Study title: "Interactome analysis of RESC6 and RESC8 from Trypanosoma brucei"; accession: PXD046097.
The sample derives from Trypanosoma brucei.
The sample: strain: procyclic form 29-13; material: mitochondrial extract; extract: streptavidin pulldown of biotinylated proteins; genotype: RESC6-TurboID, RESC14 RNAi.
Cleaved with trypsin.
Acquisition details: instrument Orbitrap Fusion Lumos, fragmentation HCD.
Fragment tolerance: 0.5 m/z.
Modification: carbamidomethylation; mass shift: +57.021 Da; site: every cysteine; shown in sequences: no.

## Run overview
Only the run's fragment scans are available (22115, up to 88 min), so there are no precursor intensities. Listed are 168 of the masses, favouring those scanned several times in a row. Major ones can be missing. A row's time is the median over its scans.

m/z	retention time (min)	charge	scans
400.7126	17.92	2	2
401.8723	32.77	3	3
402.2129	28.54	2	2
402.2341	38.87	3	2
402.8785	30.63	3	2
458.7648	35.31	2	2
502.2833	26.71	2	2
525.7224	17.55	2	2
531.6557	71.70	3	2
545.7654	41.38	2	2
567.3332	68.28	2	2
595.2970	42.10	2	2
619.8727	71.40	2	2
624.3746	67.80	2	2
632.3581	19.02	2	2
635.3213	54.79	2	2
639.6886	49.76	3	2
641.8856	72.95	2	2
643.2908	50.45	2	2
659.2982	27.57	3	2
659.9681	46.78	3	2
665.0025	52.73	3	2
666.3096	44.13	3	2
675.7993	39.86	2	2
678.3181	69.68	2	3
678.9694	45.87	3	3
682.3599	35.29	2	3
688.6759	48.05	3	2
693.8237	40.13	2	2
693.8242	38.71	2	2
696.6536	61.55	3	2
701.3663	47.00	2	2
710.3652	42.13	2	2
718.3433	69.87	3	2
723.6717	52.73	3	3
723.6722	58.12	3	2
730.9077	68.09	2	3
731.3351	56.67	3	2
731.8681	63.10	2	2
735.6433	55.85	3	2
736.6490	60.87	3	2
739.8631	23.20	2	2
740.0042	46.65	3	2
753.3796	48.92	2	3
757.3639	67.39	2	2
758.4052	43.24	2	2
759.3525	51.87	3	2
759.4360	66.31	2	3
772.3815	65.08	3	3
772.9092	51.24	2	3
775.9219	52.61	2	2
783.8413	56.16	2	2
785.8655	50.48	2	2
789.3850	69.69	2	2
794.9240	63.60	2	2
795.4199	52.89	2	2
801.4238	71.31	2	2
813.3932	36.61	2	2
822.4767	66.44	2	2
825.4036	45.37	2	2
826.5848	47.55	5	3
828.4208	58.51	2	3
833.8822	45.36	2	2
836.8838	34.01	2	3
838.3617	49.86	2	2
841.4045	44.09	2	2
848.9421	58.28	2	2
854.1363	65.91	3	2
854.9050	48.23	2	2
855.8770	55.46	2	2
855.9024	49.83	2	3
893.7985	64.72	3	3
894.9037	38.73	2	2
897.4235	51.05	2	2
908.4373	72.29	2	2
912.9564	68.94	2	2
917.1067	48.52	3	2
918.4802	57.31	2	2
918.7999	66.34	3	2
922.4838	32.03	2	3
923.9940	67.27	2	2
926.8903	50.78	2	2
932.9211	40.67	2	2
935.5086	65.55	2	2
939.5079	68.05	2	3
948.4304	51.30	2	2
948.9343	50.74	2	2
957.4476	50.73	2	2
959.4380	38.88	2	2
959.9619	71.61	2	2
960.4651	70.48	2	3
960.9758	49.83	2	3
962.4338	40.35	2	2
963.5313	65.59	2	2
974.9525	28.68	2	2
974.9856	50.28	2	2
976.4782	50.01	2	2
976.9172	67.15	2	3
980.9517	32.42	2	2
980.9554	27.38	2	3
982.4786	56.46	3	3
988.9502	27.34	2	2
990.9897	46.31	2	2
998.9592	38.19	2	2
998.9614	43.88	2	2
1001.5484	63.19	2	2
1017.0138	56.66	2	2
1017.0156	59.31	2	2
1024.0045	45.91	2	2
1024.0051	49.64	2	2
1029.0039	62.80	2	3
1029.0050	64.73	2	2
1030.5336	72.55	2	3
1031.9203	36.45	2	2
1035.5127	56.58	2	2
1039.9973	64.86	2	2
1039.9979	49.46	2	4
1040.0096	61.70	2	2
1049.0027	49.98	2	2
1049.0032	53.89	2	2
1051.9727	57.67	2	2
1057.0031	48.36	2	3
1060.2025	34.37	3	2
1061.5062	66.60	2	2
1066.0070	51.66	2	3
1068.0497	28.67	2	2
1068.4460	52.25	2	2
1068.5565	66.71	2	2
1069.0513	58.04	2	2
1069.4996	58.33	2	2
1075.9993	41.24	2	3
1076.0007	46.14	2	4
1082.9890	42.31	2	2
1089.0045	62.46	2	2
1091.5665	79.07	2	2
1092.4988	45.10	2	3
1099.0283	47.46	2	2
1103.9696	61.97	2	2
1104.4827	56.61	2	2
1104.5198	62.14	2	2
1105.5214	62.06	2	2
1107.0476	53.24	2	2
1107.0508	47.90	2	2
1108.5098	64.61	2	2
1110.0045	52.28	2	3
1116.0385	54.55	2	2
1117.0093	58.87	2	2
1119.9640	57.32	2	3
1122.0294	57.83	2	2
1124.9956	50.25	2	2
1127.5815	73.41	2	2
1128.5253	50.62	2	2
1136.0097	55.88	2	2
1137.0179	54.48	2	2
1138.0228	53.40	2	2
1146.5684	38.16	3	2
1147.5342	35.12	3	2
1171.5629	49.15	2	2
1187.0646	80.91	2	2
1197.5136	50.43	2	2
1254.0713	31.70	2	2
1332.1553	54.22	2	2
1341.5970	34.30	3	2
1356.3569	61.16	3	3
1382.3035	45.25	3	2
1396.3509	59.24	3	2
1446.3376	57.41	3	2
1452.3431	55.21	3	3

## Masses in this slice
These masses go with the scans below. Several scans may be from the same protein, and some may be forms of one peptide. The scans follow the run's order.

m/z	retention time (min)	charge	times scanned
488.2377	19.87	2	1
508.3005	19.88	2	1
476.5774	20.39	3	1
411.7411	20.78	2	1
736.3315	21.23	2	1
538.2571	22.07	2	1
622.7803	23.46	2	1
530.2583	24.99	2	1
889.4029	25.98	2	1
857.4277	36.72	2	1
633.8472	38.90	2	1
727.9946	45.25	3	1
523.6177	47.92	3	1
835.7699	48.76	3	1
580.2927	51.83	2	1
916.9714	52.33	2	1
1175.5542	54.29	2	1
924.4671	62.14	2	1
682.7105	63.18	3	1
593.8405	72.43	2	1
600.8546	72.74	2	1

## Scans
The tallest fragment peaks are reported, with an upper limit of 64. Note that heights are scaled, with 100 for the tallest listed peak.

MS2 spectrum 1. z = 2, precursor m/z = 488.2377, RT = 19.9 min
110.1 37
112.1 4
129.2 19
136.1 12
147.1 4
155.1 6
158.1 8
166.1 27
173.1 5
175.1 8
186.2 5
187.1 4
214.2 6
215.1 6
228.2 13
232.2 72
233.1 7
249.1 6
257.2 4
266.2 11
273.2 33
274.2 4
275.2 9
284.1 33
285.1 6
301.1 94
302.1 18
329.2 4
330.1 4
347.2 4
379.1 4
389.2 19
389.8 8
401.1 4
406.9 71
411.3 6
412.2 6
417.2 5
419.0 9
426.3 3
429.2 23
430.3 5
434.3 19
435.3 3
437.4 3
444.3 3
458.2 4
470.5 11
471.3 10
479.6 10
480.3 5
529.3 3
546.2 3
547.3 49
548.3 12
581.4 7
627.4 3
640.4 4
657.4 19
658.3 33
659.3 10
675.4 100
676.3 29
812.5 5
Assignments: 175.1 y1 +R, 232.2 y2 +G, 347.2 y3 +D, 434.3 y4 +S, 547.3 y5 +L, 675.4 y6 +Q, 812.5 y7 +H, 406.9 y7^2, 301.1 b2 +YH, 429.2 b3 +Q, 158.1 y1-NH3, 214.2 y2-H2O, 417.2 y4-NH3, 529.3 y5-H2O, 657.4 y6-H2O, 658.3 y6-NH3, 411.3 b3-H2O, 412.2 b3-NH3, 273.2 a2, 110.1 Imm-H, 430.3 b3+i, 435.3 y4+i, 548.3 y5+i, 659.3 y6-NH3+i, 676.3 y6+i
Likeliest peptide: YHQLSDGR (high)

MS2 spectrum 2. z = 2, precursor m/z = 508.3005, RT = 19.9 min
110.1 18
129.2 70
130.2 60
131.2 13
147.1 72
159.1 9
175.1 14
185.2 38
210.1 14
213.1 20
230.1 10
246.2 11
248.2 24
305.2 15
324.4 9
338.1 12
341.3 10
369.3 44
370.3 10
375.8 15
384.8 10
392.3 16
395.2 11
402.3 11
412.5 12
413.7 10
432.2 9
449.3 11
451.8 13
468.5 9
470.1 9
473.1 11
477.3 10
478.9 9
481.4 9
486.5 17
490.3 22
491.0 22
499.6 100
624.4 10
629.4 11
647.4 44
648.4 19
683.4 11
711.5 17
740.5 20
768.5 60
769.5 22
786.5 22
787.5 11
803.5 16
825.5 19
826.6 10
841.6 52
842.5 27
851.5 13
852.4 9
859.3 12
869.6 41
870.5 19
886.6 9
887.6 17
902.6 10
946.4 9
Assignments: 147.1 y1 +K, 248.2 y2 +T, 305.2 y3 +G, 392.3 y4 +S, 647.4 y7 +PGT, 324.4 y7^2, 803.5 y8 +R, 402.3 y8^2, 902.6 y9 +V, 451.8 y9^2, 213.1 b2 +LV, 369.3 b3 +R, 624.4 b6 +PGT, 711.5 b7 +S, 768.5 b8 +G, 869.6 b9 +T, 129.2 y1-H2O, 230.1 y2-H2O, 629.4 y7-H2O, 786.5 y8-NH3, 449.3 b4-NH3, 851.5 b9-H2O, 185.2 a2, 341.3 a3, 740.5 a8, 499.6 precursor-H2O^2, 370.3 b3+i, 648.4 y7+i, 769.5 b8+i, 787.5 y8-NH3+i, 852.4 b9-H2O+i, 870.5 b9+i
Likeliest peptide: LVRPGTSGTK (high)

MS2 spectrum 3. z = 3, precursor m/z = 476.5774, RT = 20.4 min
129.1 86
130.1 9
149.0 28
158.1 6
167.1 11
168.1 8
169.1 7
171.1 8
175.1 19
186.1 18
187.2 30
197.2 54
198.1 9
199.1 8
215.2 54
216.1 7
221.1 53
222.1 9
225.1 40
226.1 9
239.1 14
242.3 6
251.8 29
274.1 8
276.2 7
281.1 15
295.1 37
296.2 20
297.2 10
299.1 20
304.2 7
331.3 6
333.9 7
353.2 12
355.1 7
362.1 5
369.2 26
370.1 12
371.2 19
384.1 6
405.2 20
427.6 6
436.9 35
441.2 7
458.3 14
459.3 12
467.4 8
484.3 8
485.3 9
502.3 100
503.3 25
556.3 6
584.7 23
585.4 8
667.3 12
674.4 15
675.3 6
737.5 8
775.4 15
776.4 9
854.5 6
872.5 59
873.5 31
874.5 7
Assignments: 175.1 y1 +R, 304.2 y2 +E, 405.2 y3 +T, 502.3 y4 +P, 251.8 y4^2, 674.4 y6 +GD, 775.4 y7 +T, 872.5 y8 +P, 436.9 y8^2, 371.2 b3 +EIQ, 556.3 b5 +GK, 158.1 y1-NH3, 484.3 y4-H2O, 485.3 y4-NH3, 854.5 y8-H2O, 225.1 b2-H2O, 215.2 a2, 353.2 b3-H2O or y10^3, 503.3 y4+i, 675.3 y6+i, 776.4 y7+i, 873.5 y8+i
Likeliest peptide: EIQGKPTGDPTER (high)

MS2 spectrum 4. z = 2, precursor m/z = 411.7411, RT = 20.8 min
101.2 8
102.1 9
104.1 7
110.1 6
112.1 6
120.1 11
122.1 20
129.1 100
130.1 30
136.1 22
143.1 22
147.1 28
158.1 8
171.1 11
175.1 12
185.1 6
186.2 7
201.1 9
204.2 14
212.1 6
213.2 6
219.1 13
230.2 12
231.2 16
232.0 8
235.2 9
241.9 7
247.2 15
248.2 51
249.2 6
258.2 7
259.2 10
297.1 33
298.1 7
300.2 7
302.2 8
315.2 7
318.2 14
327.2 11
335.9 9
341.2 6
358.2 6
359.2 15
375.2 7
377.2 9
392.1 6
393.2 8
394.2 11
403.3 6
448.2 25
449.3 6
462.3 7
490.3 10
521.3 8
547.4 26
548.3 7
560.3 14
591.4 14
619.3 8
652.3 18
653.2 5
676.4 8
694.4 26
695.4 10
Assignments: 147.1 y1 +K, 377.2 y3 +ET, 448.2 y4 +A, 547.4 y5 +V, 694.4 y6 +F, 375.2 b3 +KFV, 676.4 b6 +AET, 129.1 y1-H2O, 231.2 y2-NH3, 359.2 y3-H2O, 258.2 b2-H2O, 259.2 b2-NH3, 358.2 b3-NH3, 101.2 a1, 248.2 y2 or a2, 120.1 Imm-F, 449.3 y4+i, 548.3 y5+i, 695.4 y6+i
Likeliest peptide: KFVAETK (high)

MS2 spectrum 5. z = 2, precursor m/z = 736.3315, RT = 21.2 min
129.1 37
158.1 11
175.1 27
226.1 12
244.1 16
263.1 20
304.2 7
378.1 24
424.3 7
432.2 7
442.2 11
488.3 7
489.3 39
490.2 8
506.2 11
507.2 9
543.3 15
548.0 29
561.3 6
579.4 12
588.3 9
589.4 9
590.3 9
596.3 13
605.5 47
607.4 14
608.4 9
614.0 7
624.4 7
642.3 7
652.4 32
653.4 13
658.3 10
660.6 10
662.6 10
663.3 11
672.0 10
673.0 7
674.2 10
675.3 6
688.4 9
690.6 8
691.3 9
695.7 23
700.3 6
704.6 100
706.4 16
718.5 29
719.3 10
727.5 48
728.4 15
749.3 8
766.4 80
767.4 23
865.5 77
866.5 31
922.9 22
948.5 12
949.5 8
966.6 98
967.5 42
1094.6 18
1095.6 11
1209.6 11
Assignments: 175.1 y1 +R, 304.2 y2 +E, 432.2 y3 +Q, 489.3 y4 +G, 652.4 y5 +Y, 766.4 y6 +N, 865.5 y7 +V, 966.6 y8 +T, 1094.6 y9 +K, 548.0 y9^2, 1209.6 y10 +D, 605.5 y10^2, 263.1 b2 +M(ox)D, 378.1 b3 +D, 506.2 b4 +K, 607.4 b5 +T, 706.4 b6 +V, 158.1 y1-NH3, 424.3 y7-H2O^2, 948.5 y8-H2O, 488.3 b4-H2O, 688.4 b6-H2O, 579.4 a5, 727.5 precursor-H2O^2, 490.2 y4+i, 653.4 y5+i, 767.4 y6+i, 866.5 y7+i, 949.5 y8-H2O+i, 967.5 y8+i, 1095.6 y9+i
Likeliest peptide: M(ox)DDKTVNYGQER (high)

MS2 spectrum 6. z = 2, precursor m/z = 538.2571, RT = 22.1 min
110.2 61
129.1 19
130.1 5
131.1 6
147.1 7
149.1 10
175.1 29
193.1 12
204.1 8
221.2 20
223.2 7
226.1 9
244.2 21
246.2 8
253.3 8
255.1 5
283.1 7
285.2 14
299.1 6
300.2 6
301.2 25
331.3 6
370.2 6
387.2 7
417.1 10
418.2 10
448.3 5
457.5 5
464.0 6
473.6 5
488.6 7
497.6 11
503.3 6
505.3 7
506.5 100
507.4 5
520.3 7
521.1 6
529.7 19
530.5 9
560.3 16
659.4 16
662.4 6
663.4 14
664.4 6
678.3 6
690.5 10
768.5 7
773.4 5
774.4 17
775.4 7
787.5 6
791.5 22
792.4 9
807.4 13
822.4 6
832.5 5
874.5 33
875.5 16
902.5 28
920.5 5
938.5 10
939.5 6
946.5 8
Assignments: 147.1 y1 +K, 244.2 y2 +P, 301.2 y3 +G, 448.3 y4 +F, 505.3 y5 +G, 253.3 y5^2, 663.4 y7 +GT, 791.5 y8 +Q, 938.5 y9 +M(ox), 285.2 b2 +HM(ox), 832.5 b8, 129.1 y1-H2O, 226.1 y2-H2O, 283.1 y3-H2O, 773.4 y8-H2O, 774.4 y8-NH3, 920.5 y9-H2O, 664.4 y7+i, 792.4 y8+i, 939.5 y9+i
Likeliest peptide: HM(ox)QGTGFGPK (high)

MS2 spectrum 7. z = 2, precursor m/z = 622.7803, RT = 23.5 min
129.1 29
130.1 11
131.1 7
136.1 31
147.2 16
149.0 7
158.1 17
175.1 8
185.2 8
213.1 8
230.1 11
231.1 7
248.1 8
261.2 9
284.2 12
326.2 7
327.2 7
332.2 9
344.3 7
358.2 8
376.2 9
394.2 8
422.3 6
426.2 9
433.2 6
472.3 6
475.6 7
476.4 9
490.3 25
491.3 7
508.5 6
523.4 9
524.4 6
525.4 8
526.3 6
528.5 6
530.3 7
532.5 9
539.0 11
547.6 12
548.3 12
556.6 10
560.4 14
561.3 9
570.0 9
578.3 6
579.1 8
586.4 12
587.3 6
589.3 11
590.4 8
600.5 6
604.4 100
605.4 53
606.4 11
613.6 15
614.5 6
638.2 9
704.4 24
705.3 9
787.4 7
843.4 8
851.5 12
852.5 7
Assignments: 147.2 y1 +K, 261.2 y2 +N, 332.2 y3 +A, 433.2 y4 +T, 490.3 y5 +G, 589.3 y6 +V, 704.4 y7 +D, 851.5 y8 +M(ox), 426.2 y8^2, 231.1 b2 +ET, 394.2 b3 +Y, 129.1 y1-H2O, 472.3 y5-H2O, 213.1 b2-H2O, 376.2 b3-H2O, 638.2 b5-H2O, 136.1 Imm-Y, 491.3 y5+i, 705.3 y7+i, 852.5 y8+i
Likeliest peptide: ETYM(ox)DVGTANK (high)

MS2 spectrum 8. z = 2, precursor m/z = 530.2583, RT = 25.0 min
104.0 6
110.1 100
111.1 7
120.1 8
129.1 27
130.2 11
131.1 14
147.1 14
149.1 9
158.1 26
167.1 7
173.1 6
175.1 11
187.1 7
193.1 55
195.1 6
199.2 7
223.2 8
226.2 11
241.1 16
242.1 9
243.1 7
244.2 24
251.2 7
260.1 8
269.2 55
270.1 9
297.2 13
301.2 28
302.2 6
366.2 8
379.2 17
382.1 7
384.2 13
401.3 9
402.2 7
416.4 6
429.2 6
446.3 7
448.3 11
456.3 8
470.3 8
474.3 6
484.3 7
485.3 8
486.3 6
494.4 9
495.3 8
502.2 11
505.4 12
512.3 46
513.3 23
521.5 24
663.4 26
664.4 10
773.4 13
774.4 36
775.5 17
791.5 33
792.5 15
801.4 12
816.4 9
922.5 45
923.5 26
Relative to scan 6, this peptide measures about 16.00 Da lighter. Shared peaks include that scan's y1, y2, y3, y4, y5, y7 and y8. Moved by the same mass: scan 6's b2 to 269.2, b8 to 816.4, y9 to 922.5.
Assignments: 147.1 y1 +K, 244.2 y2 +P, 301.2 y3 +G, 448.3 y4 +F, 505.4 y5 +G, 663.4 y7 +GT, 791.5 y8 +Q, 922.5 y9 +M, 269.2 b2 +HM, 816.4 b8, 129.1 y1-H2O, 226.2 y2-H2O, 773.4 y8-H2O, 774.4 y8-NH3, 251.2 b2-H2O, 379.2 b3-H2O, 241.1 a2, 521.5 precursor-H2O^2, 104.0 Imm-M, 120.1 Imm-F, 664.4 y7+i, 775.5 y8-NH3+i, 792.5 y8+i, 923.5 y9+i
Likeliest peptide: HMQGTGFGPK (high)

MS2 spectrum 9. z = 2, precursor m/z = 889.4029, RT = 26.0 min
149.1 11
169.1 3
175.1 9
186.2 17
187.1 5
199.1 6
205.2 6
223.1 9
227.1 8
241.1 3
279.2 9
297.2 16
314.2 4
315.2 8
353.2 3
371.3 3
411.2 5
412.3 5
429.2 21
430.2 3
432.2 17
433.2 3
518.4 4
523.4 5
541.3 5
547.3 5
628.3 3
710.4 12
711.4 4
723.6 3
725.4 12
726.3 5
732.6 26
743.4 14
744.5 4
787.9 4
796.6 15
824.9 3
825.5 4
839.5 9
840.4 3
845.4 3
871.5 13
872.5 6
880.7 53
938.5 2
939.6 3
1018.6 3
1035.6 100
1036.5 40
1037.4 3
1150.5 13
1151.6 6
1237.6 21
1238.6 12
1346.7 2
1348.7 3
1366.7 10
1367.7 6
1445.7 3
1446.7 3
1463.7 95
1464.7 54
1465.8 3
Assignments: 175.1 y1 +R, 432.2 y3 +QE, 547.3 y4 +D, 710.4 y5 +Y, 839.5 y6 +E, 938.5 y7 +V, 1035.6 y8 +P, 518.4 y8^2, 1150.5 y9 +D, 1237.6 y10 +S, 1366.7 y11 +E, 1463.7 y12 +P, 732.6 y12^2, 796.6 y13^2 +K, 824.9 y14^2 +G, 187.1 b2 +EG, 315.2 b3 +K, 412.3 b4 +P, 541.3 b5 +E, 628.3 b6 +S, 743.4 b7 +D, 840.4 b8 +P, 939.6 b9 +V, 1346.7 b12 +EYD, 1018.6 y8-NH3, 1348.7 y11-H2O, 1445.7 y12-H2O, 169.1 b2-H2O, 297.2 b3-H2O, 523.4 b5-H2O, 725.4 b7-H2O, 880.7 precursor-H2O^2, 433.2 y3+i, 711.4 y5+i, 744.5 b7+i, 1036.5 y8+i, 1151.6 y9+i, 1238.6 y10+i, 1367.7 y11+i, 1464.7 y12+i
Likeliest peptide: EGKPESDPVEYDQER (high)

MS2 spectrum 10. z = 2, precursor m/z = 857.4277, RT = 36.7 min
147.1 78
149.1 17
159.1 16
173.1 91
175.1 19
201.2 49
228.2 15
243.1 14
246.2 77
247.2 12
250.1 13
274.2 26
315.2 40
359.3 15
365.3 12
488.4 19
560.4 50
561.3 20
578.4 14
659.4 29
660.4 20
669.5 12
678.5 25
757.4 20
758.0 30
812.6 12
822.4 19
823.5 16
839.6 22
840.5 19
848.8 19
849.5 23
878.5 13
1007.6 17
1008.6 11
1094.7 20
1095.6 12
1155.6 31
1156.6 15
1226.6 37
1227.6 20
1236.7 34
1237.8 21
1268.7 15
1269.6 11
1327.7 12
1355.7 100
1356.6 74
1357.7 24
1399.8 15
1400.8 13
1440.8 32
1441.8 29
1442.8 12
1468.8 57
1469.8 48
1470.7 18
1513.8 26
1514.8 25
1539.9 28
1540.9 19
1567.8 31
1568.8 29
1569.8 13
Assignments: 147.1 y1 +K, 246.2 y2 +V, 359.3 y3 +I, 488.4 y4 +E, 1236.7 y10, 1399.8 y11 +Y, 1513.8 y12 +N, 757.4 y12^2, 201.2 b2 +TV, 315.2 b3 +N, 1226.6 b10, 1355.7 b11 +E, 678.5 b11^2, 1468.8 b12 +I, 1567.8 b13 +V, 228.2 y2-H2O, 173.1 a2, 1327.7 a11, 848.8 precursor-H2O^2, 1227.6 b10+i, 1237.8 y10+i, 1356.6 b11+i, 1400.8 y11+i, 1469.8 b12+i, 1514.8 y12+i, 1568.8 b13+i
Likeliest peptide: TVNYGQERYDEIVK (high)

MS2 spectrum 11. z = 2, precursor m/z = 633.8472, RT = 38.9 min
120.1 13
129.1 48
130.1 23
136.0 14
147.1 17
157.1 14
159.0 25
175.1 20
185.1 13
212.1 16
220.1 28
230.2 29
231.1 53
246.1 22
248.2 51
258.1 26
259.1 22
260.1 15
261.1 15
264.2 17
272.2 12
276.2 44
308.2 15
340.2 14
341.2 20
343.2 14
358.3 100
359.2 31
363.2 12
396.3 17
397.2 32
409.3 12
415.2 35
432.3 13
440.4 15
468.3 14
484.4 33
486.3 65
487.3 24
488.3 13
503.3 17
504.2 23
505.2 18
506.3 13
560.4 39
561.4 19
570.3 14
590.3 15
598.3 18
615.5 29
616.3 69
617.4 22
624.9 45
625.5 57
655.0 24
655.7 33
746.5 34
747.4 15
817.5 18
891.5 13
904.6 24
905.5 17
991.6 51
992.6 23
Assignments: 147.1 y1 +K, 358.3 y3 +PN, 486.3 y4 +K, 746.5 y6 +LF, 817.5 y7 +A, 409.3 y7^2, 904.6 y8 +S, 991.6 y9 +S, 276.2 b2 +QF, 363.2 b3 +S, 129.1 y1-H2O, 340.2 y3-H2O, 341.2 y3-NH3, 468.3 y4-H2O, 258.1 b2-H2O, 432.3 b4-H2O, 503.3 b5-H2O, 616.3 b6-H2O, 891.5 b8-H2O, 248.2 a2, 624.9 precursor-H2O^2, 120.1 Imm-F, 359.2 y3+i, 487.3 y4+i, 747.4 y6+i, 905.5 y8+i, 992.6 y9+i
Likeliest peptide: QFSSALFKPNK (high)

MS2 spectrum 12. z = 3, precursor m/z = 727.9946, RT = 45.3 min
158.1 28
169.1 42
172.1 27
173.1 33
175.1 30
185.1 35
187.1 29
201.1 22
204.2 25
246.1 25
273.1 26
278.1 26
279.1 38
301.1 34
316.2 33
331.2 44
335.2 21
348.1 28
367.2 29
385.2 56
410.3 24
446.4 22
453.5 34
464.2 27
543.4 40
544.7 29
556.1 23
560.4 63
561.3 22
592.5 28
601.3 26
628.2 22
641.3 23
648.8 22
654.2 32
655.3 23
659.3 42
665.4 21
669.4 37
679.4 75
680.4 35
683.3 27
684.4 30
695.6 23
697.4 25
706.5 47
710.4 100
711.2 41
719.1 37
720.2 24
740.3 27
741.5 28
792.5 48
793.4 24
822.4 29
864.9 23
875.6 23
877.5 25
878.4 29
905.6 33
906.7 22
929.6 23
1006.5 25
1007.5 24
Assignments: no ion series assigned
Likeliest peptide: unidentified

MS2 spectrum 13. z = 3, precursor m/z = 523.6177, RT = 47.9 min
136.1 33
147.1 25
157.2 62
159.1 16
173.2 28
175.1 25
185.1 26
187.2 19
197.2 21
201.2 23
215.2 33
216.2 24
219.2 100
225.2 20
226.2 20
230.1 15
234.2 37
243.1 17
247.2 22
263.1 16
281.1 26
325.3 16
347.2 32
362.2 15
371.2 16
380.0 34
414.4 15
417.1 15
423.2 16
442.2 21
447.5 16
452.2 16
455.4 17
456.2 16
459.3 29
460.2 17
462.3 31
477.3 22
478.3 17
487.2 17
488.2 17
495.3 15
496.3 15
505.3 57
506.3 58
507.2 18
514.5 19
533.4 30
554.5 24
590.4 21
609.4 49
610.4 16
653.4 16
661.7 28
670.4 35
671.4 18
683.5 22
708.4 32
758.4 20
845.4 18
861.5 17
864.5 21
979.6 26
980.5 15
Assignments: 147.1 y1 +K, 234.2 y2 +S, 347.2 y3 +L, 609.4 y5 +FD, 708.4 y6 +V, 864.5 y8 +GV, 979.6 y9 +D, 247.2 b2 +FV, 590.4 b5 +TNK, 861.5 b8 +DGV, 219.2 a2, 462.3 y4 or b4, 554.5 y10^2 or b10^2, 610.4 y5+i, 980.5 y9+i
Likeliest peptide: FVTNKDGVVFDLSK (high)

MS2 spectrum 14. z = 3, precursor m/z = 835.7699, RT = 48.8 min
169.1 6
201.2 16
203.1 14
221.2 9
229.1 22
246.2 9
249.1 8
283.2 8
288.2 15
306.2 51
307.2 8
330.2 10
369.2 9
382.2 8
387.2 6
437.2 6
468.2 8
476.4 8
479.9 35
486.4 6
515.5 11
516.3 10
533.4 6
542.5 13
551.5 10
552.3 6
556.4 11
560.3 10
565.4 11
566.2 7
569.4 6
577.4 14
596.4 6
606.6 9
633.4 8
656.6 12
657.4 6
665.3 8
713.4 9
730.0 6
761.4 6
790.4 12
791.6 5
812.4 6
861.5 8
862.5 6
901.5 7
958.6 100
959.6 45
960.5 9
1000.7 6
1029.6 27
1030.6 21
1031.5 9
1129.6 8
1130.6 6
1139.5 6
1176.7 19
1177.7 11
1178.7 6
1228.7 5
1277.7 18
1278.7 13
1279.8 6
Assignments: 246.2 y2 +VK, 476.4 y4 +TE, 577.4 y5 +T, 790.4 y7 +NV, 861.5 y8 +A, 958.6 y9 +P, 479.9 y9^2, 1029.6 y10 +A, 1176.7 y11 +F, 1277.7 y12 +T, 229.1 b2 +VE, 330.2 b3 +T, 387.2 b4 +G, 486.4 b5 +V, 633.4 b6 +M(ox), 761.4 b7 +K, 1129.6 b11, 565.4 b11^2, 1228.7 b12 +V, 665.3 b13^2 +T, 560.3 y5-NH3, 369.2 b4-H2O, 468.2 b5-H2O, 656.6 b13-H2O^2, 201.2 a2, 515.5 y10^2 or b10^2, 791.6 y7+i, 862.5 y8+i, 959.6 y9+i, 1177.7 y11+i, 1278.7 y12+i
Likeliest peptide: VETGVM(ox)KPGDVVTFAPANVTTEVK (high)

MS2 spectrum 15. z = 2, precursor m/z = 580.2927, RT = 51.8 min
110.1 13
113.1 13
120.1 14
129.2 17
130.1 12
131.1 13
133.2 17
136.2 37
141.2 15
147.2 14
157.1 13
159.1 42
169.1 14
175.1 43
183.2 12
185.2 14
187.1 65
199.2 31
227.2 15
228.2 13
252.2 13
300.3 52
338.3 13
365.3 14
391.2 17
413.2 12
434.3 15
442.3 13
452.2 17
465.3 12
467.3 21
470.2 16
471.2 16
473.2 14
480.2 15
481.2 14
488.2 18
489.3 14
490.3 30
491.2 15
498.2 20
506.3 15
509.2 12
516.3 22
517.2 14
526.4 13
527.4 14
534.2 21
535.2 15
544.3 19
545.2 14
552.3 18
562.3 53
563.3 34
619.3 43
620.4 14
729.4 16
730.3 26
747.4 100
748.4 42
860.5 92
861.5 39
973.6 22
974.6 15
Assignments: 175.1 y1 +R, 490.3 y3 +WE, 619.3 y4 +E, 747.4 y5 +Q, 860.5 y6 +L, 973.6 y7 +L, 187.1 b2 +DA, 300.3 b3 +L, 413.2 b4 +L, 157.1 y1-H2O, 473.2 y3-NH3, 729.4 y5-H2O, 730.3 y5-NH3, 169.1 b2-H2O, 620.4 y4+i, 748.4 y5+i, 861.5 y6+i, 974.6 y7+i
Likeliest peptide: DALLQEWER (high)

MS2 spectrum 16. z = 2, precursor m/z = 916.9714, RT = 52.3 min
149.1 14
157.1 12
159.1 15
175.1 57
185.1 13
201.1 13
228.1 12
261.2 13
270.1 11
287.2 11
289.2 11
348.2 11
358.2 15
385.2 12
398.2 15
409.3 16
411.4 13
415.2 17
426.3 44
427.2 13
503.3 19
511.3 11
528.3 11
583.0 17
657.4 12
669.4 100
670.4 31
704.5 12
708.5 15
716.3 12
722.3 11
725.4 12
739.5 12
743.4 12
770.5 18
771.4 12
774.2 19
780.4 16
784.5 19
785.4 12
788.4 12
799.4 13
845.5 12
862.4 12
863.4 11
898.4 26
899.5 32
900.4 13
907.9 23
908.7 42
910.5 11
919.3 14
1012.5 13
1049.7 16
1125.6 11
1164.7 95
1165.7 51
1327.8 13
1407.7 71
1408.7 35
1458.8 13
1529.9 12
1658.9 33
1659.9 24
Assignments: 175.1 y1 +R, 669.4 y5, 784.5 y6 +D, 1012.5 y8 +VE, 1125.6 y9 +L, 1407.7 y12 +PGQ, 704.5 y12^2, 157.1 b2 +VG, 270.1 b3 +I, 426.3 b4 +R, 708.5 b7 +PGQ, 411.4 b8^2 +L, 1049.7 b10 +VE, 1164.7 b11 +D, 583.0 b11^2, 1327.8 b12 +Y, 1458.8 b13 +M, 1529.9 b14 +A, 1658.9 b15 +E, 287.2 y2-NH3, 358.2 y3-NH3, 409.3 b4-NH3, 907.9 precursor-H2O^2, 427.2 b4+i, 670.4 y5+i, 1165.7 b11+i, 1408.7 y12+i
Likeliest peptide: VGIRPGQLVEDYMAER (high)

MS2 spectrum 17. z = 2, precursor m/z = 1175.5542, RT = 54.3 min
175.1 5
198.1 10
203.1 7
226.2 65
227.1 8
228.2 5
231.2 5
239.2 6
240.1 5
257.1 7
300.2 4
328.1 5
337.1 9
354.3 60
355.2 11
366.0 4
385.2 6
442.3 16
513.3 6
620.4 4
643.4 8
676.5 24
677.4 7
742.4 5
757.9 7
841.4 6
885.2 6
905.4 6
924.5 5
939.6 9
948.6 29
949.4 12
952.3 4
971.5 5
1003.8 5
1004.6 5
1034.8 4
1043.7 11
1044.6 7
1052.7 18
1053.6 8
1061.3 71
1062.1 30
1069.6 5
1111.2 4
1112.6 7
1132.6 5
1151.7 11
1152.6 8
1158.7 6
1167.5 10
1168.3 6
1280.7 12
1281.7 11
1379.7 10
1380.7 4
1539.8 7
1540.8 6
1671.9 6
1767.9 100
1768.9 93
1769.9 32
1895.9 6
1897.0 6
Assignments: 175.1 y1 +R, 442.3 y4 +PLG, 513.3 y5 +A, 676.5 y6 +Y, 905.4 y8 +ND, 1151.7 y10 +VF, 1280.7 y11 +E, 1379.7 y12 +V, 1539.8 y13 +C, 1767.9 y15 +PM, 1895.9 y16 +K, 948.6 y16^2, 971.5 b8, 939.6 y16-H2O^2, 1043.7 y18-H2O^2, 1052.7 y9 or y18^2, 1167.5 precursor-NH3^2, 677.4 y6+i, 1152.6 y10+i, 1380.7 y12+i, 1540.8 y13+i, 1768.9 y15+i, 1897.0 y16+i
Likeliest peptide: M(ox)VPQ(-nh3)KPMCVEVFNDYAPLGR (medium); MVP(ox)Q(-nh3)KPMCVEVFNDYAPLGR (very low)

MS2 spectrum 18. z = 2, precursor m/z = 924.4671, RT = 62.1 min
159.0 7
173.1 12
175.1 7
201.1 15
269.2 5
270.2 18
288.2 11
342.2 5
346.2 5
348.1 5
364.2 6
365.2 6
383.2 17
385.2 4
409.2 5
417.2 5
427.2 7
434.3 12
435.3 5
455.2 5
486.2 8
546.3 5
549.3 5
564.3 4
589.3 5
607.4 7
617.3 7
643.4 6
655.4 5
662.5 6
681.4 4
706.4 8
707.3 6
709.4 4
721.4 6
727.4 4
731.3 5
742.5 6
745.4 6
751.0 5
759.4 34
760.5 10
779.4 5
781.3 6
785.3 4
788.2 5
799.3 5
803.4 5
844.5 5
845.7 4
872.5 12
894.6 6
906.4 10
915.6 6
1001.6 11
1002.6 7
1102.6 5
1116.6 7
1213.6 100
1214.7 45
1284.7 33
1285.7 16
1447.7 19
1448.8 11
Assignments: 175.1 y1 +R, 434.3 y3 +MQ, 549.3 y4 +D, 759.4 y6 +PL, 872.5 y7 +I, 1001.6 y8 +E, 1116.6 y9 +D, 1213.6 y10 +P, 1284.7 y11 +A, 1447.7 y12 +Y, 201.1 b2 +SL, 288.2 b3 +S, 564.3 b5 +LY, 417.2 y3-NH3, 270.2 b3-H2O, 383.2 b4-H2O, 546.3 b5-H2O, 617.3 b6-H2O, 173.1 a2, 915.6 precursor-H2O^2, 760.5 y6+i, 1002.6 y8+i, 1214.7 y10+i, 1285.7 y11+i, 1448.8 y12+i
Likeliest peptide: SLSLYAPDEIPLDMQR (high)

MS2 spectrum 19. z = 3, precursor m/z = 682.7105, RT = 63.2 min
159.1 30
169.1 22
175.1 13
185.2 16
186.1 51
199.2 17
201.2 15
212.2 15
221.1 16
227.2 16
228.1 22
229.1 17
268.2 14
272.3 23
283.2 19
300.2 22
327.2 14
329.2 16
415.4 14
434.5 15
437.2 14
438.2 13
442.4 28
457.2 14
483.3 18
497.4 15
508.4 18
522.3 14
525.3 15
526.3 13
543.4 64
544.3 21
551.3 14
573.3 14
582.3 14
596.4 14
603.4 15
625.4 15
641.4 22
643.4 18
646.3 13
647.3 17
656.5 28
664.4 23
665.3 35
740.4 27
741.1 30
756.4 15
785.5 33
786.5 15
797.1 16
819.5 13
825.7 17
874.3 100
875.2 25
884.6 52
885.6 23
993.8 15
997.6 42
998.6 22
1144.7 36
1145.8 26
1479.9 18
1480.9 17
Assignments: 175.1 y1 +R, 543.4 y5, 656.5 y6 +L, 785.5 y7 +E, 884.6 y8 +V, 997.6 y9 +I, 1144.7 y10 +F, 641.4 y11^2 +H, 1479.9 y13 +PT, 740.4 y13^2, 797.1 y14^2 +L, 825.7 y15^2 +G, 874.3 y16^2 +P, 186.1 b2 +AN, 300.2 b3 +N, 664.4 b7, 169.1 b2-NH3, 283.2 b3-NH3, 437.2 b5-NH3, 646.3 b7-H2O, 647.3 b7-NH3, 272.3 y5^2 or a3, 525.3 b10^2 or y5-H2O, 544.3 y5+i, 786.5 y7+i, 885.6 y8+i, 998.6 y9+i, 1145.8 y10+i, 1480.9 y13+i
Likeliest peptide: ANNPGLPTHFIVELPTGLR (high)

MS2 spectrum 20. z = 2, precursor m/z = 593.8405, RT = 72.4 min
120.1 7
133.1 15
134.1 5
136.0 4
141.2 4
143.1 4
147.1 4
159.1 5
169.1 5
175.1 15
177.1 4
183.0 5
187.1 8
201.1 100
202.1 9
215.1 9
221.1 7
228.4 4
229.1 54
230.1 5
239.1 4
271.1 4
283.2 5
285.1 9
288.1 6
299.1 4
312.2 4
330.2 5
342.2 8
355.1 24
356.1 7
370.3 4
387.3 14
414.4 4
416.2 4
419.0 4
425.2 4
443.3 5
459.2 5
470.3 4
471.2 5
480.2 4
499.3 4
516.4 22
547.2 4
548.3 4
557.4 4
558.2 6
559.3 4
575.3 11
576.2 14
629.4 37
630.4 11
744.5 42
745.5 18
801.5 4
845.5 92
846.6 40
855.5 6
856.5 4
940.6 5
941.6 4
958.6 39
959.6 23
Assignments: 175.1 y1 +R, 288.1 y2 +L, 387.3 y3 +V, 516.4 y4 +E, 629.4 y5 +I, 744.5 y6 +D, 845.5 y7 +T, 958.6 y8 +L, 229.1 b2 +DL, 342.2 b3 +L, 443.3 b4 +T, 558.2 b5 +D, 370.3 y3-NH3, 499.3 y4-NH3, 940.6 y8-H2O, 425.2 b4-H2O, 201.1 a2, 630.4 y5+i, 745.5 y6+i, 846.6 y7+i, 959.6 y8+i
Likeliest peptide: DLLTDIEVLR (high)

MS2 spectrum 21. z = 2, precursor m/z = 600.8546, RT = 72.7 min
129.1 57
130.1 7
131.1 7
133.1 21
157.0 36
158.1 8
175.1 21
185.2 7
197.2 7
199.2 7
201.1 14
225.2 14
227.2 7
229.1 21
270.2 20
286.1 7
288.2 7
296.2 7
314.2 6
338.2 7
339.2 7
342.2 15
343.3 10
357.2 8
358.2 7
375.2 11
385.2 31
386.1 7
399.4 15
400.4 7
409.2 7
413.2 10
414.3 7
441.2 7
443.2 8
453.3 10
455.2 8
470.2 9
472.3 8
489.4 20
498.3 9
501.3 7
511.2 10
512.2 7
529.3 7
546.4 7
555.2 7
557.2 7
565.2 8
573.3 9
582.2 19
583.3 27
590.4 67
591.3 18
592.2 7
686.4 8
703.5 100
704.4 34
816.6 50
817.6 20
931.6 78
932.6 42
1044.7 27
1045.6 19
Assignments: 175.1 y1 +R, 288.2 y2 +L, 375.2 y3 +S, 489.4 y4 +N, 590.4 y5 +T, 703.5 y6 +L, 816.6 y7 +I, 931.6 y8 +D, 1044.7 y9 +L, 157.0 b2 +GV, 270.2 b3 +L, 385.2 b4 +D, 498.3 b5 +I, 472.3 y4-NH3, 573.3 y5-NH3, 686.4 y6-NH3, 129.1 a2, 386.1 b4+i, 591.3 y5+i, 704.4 y6+i, 817.6 y7+i, 932.6 y8+i, 1045.6 y9+i
Likeliest peptide: GVLDILTNSLR (high)

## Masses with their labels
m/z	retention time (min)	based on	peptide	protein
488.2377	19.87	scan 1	YHQLSDGR	NADH dehydrogenase [ubiquinone] 1 alpha subcomplex assembly factor 3 (Q383V4)
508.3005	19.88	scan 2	LVRPGTSGTK	NADH dehydrogenase [ubiquinone] 1 alpha subcomplex assembly factor 3 (Q383V4)
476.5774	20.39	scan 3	EIQGKPTGDPTER	NADH dehydrogenase [ubiquinone] 1 alpha subcomplex assembly factor 3 (Q383V4)
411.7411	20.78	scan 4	KFVAETK	NADH dehydrogenase [ubiquinone] 1 alpha subcomplex assembly factor 3 (Q383V4)
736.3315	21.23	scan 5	M(ox)DDKTVNYGQER	TEF1
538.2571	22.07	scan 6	HM(ox)QGTGFGPK	NADH dehydrogenase [ubiquinone] 1 alpha subcomplex assembly factor 3 (Q383V4)
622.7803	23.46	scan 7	ETYM(ox)DVGTANK	NADH dehydrogenase [ubiquinone] 1 alpha subcomplex assembly factor 3 (Q383V4)
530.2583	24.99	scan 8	HMQGTGFGPK	NADH dehydrogenase [ubiquinone] 1 alpha subcomplex assembly factor 3 (Q383V4)
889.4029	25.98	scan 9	EGKPESDPVEYDQER	NADH dehydrogenase [ubiquinone] 1 alpha subcomplex assembly factor 3 (Q383V4)
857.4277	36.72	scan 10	TVNYGQERYDEIVK	TEF1
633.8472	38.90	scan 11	QFSSALFKPNK	NADH dehydrogenase [ubiquinone] 1 alpha subcomplex assembly factor 3 (Q383V4)
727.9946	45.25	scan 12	unknown	-
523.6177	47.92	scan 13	FVTNKDGVVFDLSK	NADH dehydrogenase [ubiquinone] 1 alpha subcomplex assembly factor 3 (Q383V4)
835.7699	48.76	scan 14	VETGVM(ox)KPGDVVTFAPANVTTEVK	TEF1
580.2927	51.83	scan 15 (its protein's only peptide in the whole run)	DALLQEWER	Uncharacterized protein (Q383M2) (rests on one peptide)
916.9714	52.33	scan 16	VGIRPGQLVEDYMAER	NADH dehydrogenase [ubiquinone] 1 alpha subcomplex assembly factor 3 (Q383V4)
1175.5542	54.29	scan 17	M(ox)VPQ(-nh3)KPMCVEVFNDYAPLGR (uncertain)	TEF1, if the peptide is right
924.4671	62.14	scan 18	SLSLYAPDEIPLDMQR	Mitochondrial DNA polymerase I protein B, putative (Q385U8)
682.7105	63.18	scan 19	ANNPGLPTHFIVELPTGLR	Mitochondrial DNA polymerase I protein B, putative (Q385U8)
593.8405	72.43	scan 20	DLLTDIEVLR	Uncharacterized protein (Q38DW4)
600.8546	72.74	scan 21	GVLDILTNSLR	Mitochondrial DNA polymerase I protein B, putative (Q385U8)

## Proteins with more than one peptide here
- Scans 1, 2, 3, 4, 6, 7, 8, 9, 11, 13 and 16: 10 peptides of NADH dehydrogenase [ubiquinone] 1 alpha subcomplex assembly factor 3 (Tb11.01.1500, Q383V4). These scans cover residues 64-79, 116-126, 159-165, 406-416, 423-450, 489-501 and 574-602 of its 629 residues.
- Scans 5, 10 and 14: 3 peptides of Elongation factor 1-alpha 1 (TEF1, P86934). These scans cover residues 155-172 and 255-278 of its 449 residues. Scan 17 may belong here too.
- Scans 18, 19 and 21: 3 peptides of Mitochondrial DNA polymerase I protein B, putative (Tb11.02.2300, Q385U8). These scans cover residues 656-671, 906-916 and 1234-1252 of its 1404 residues.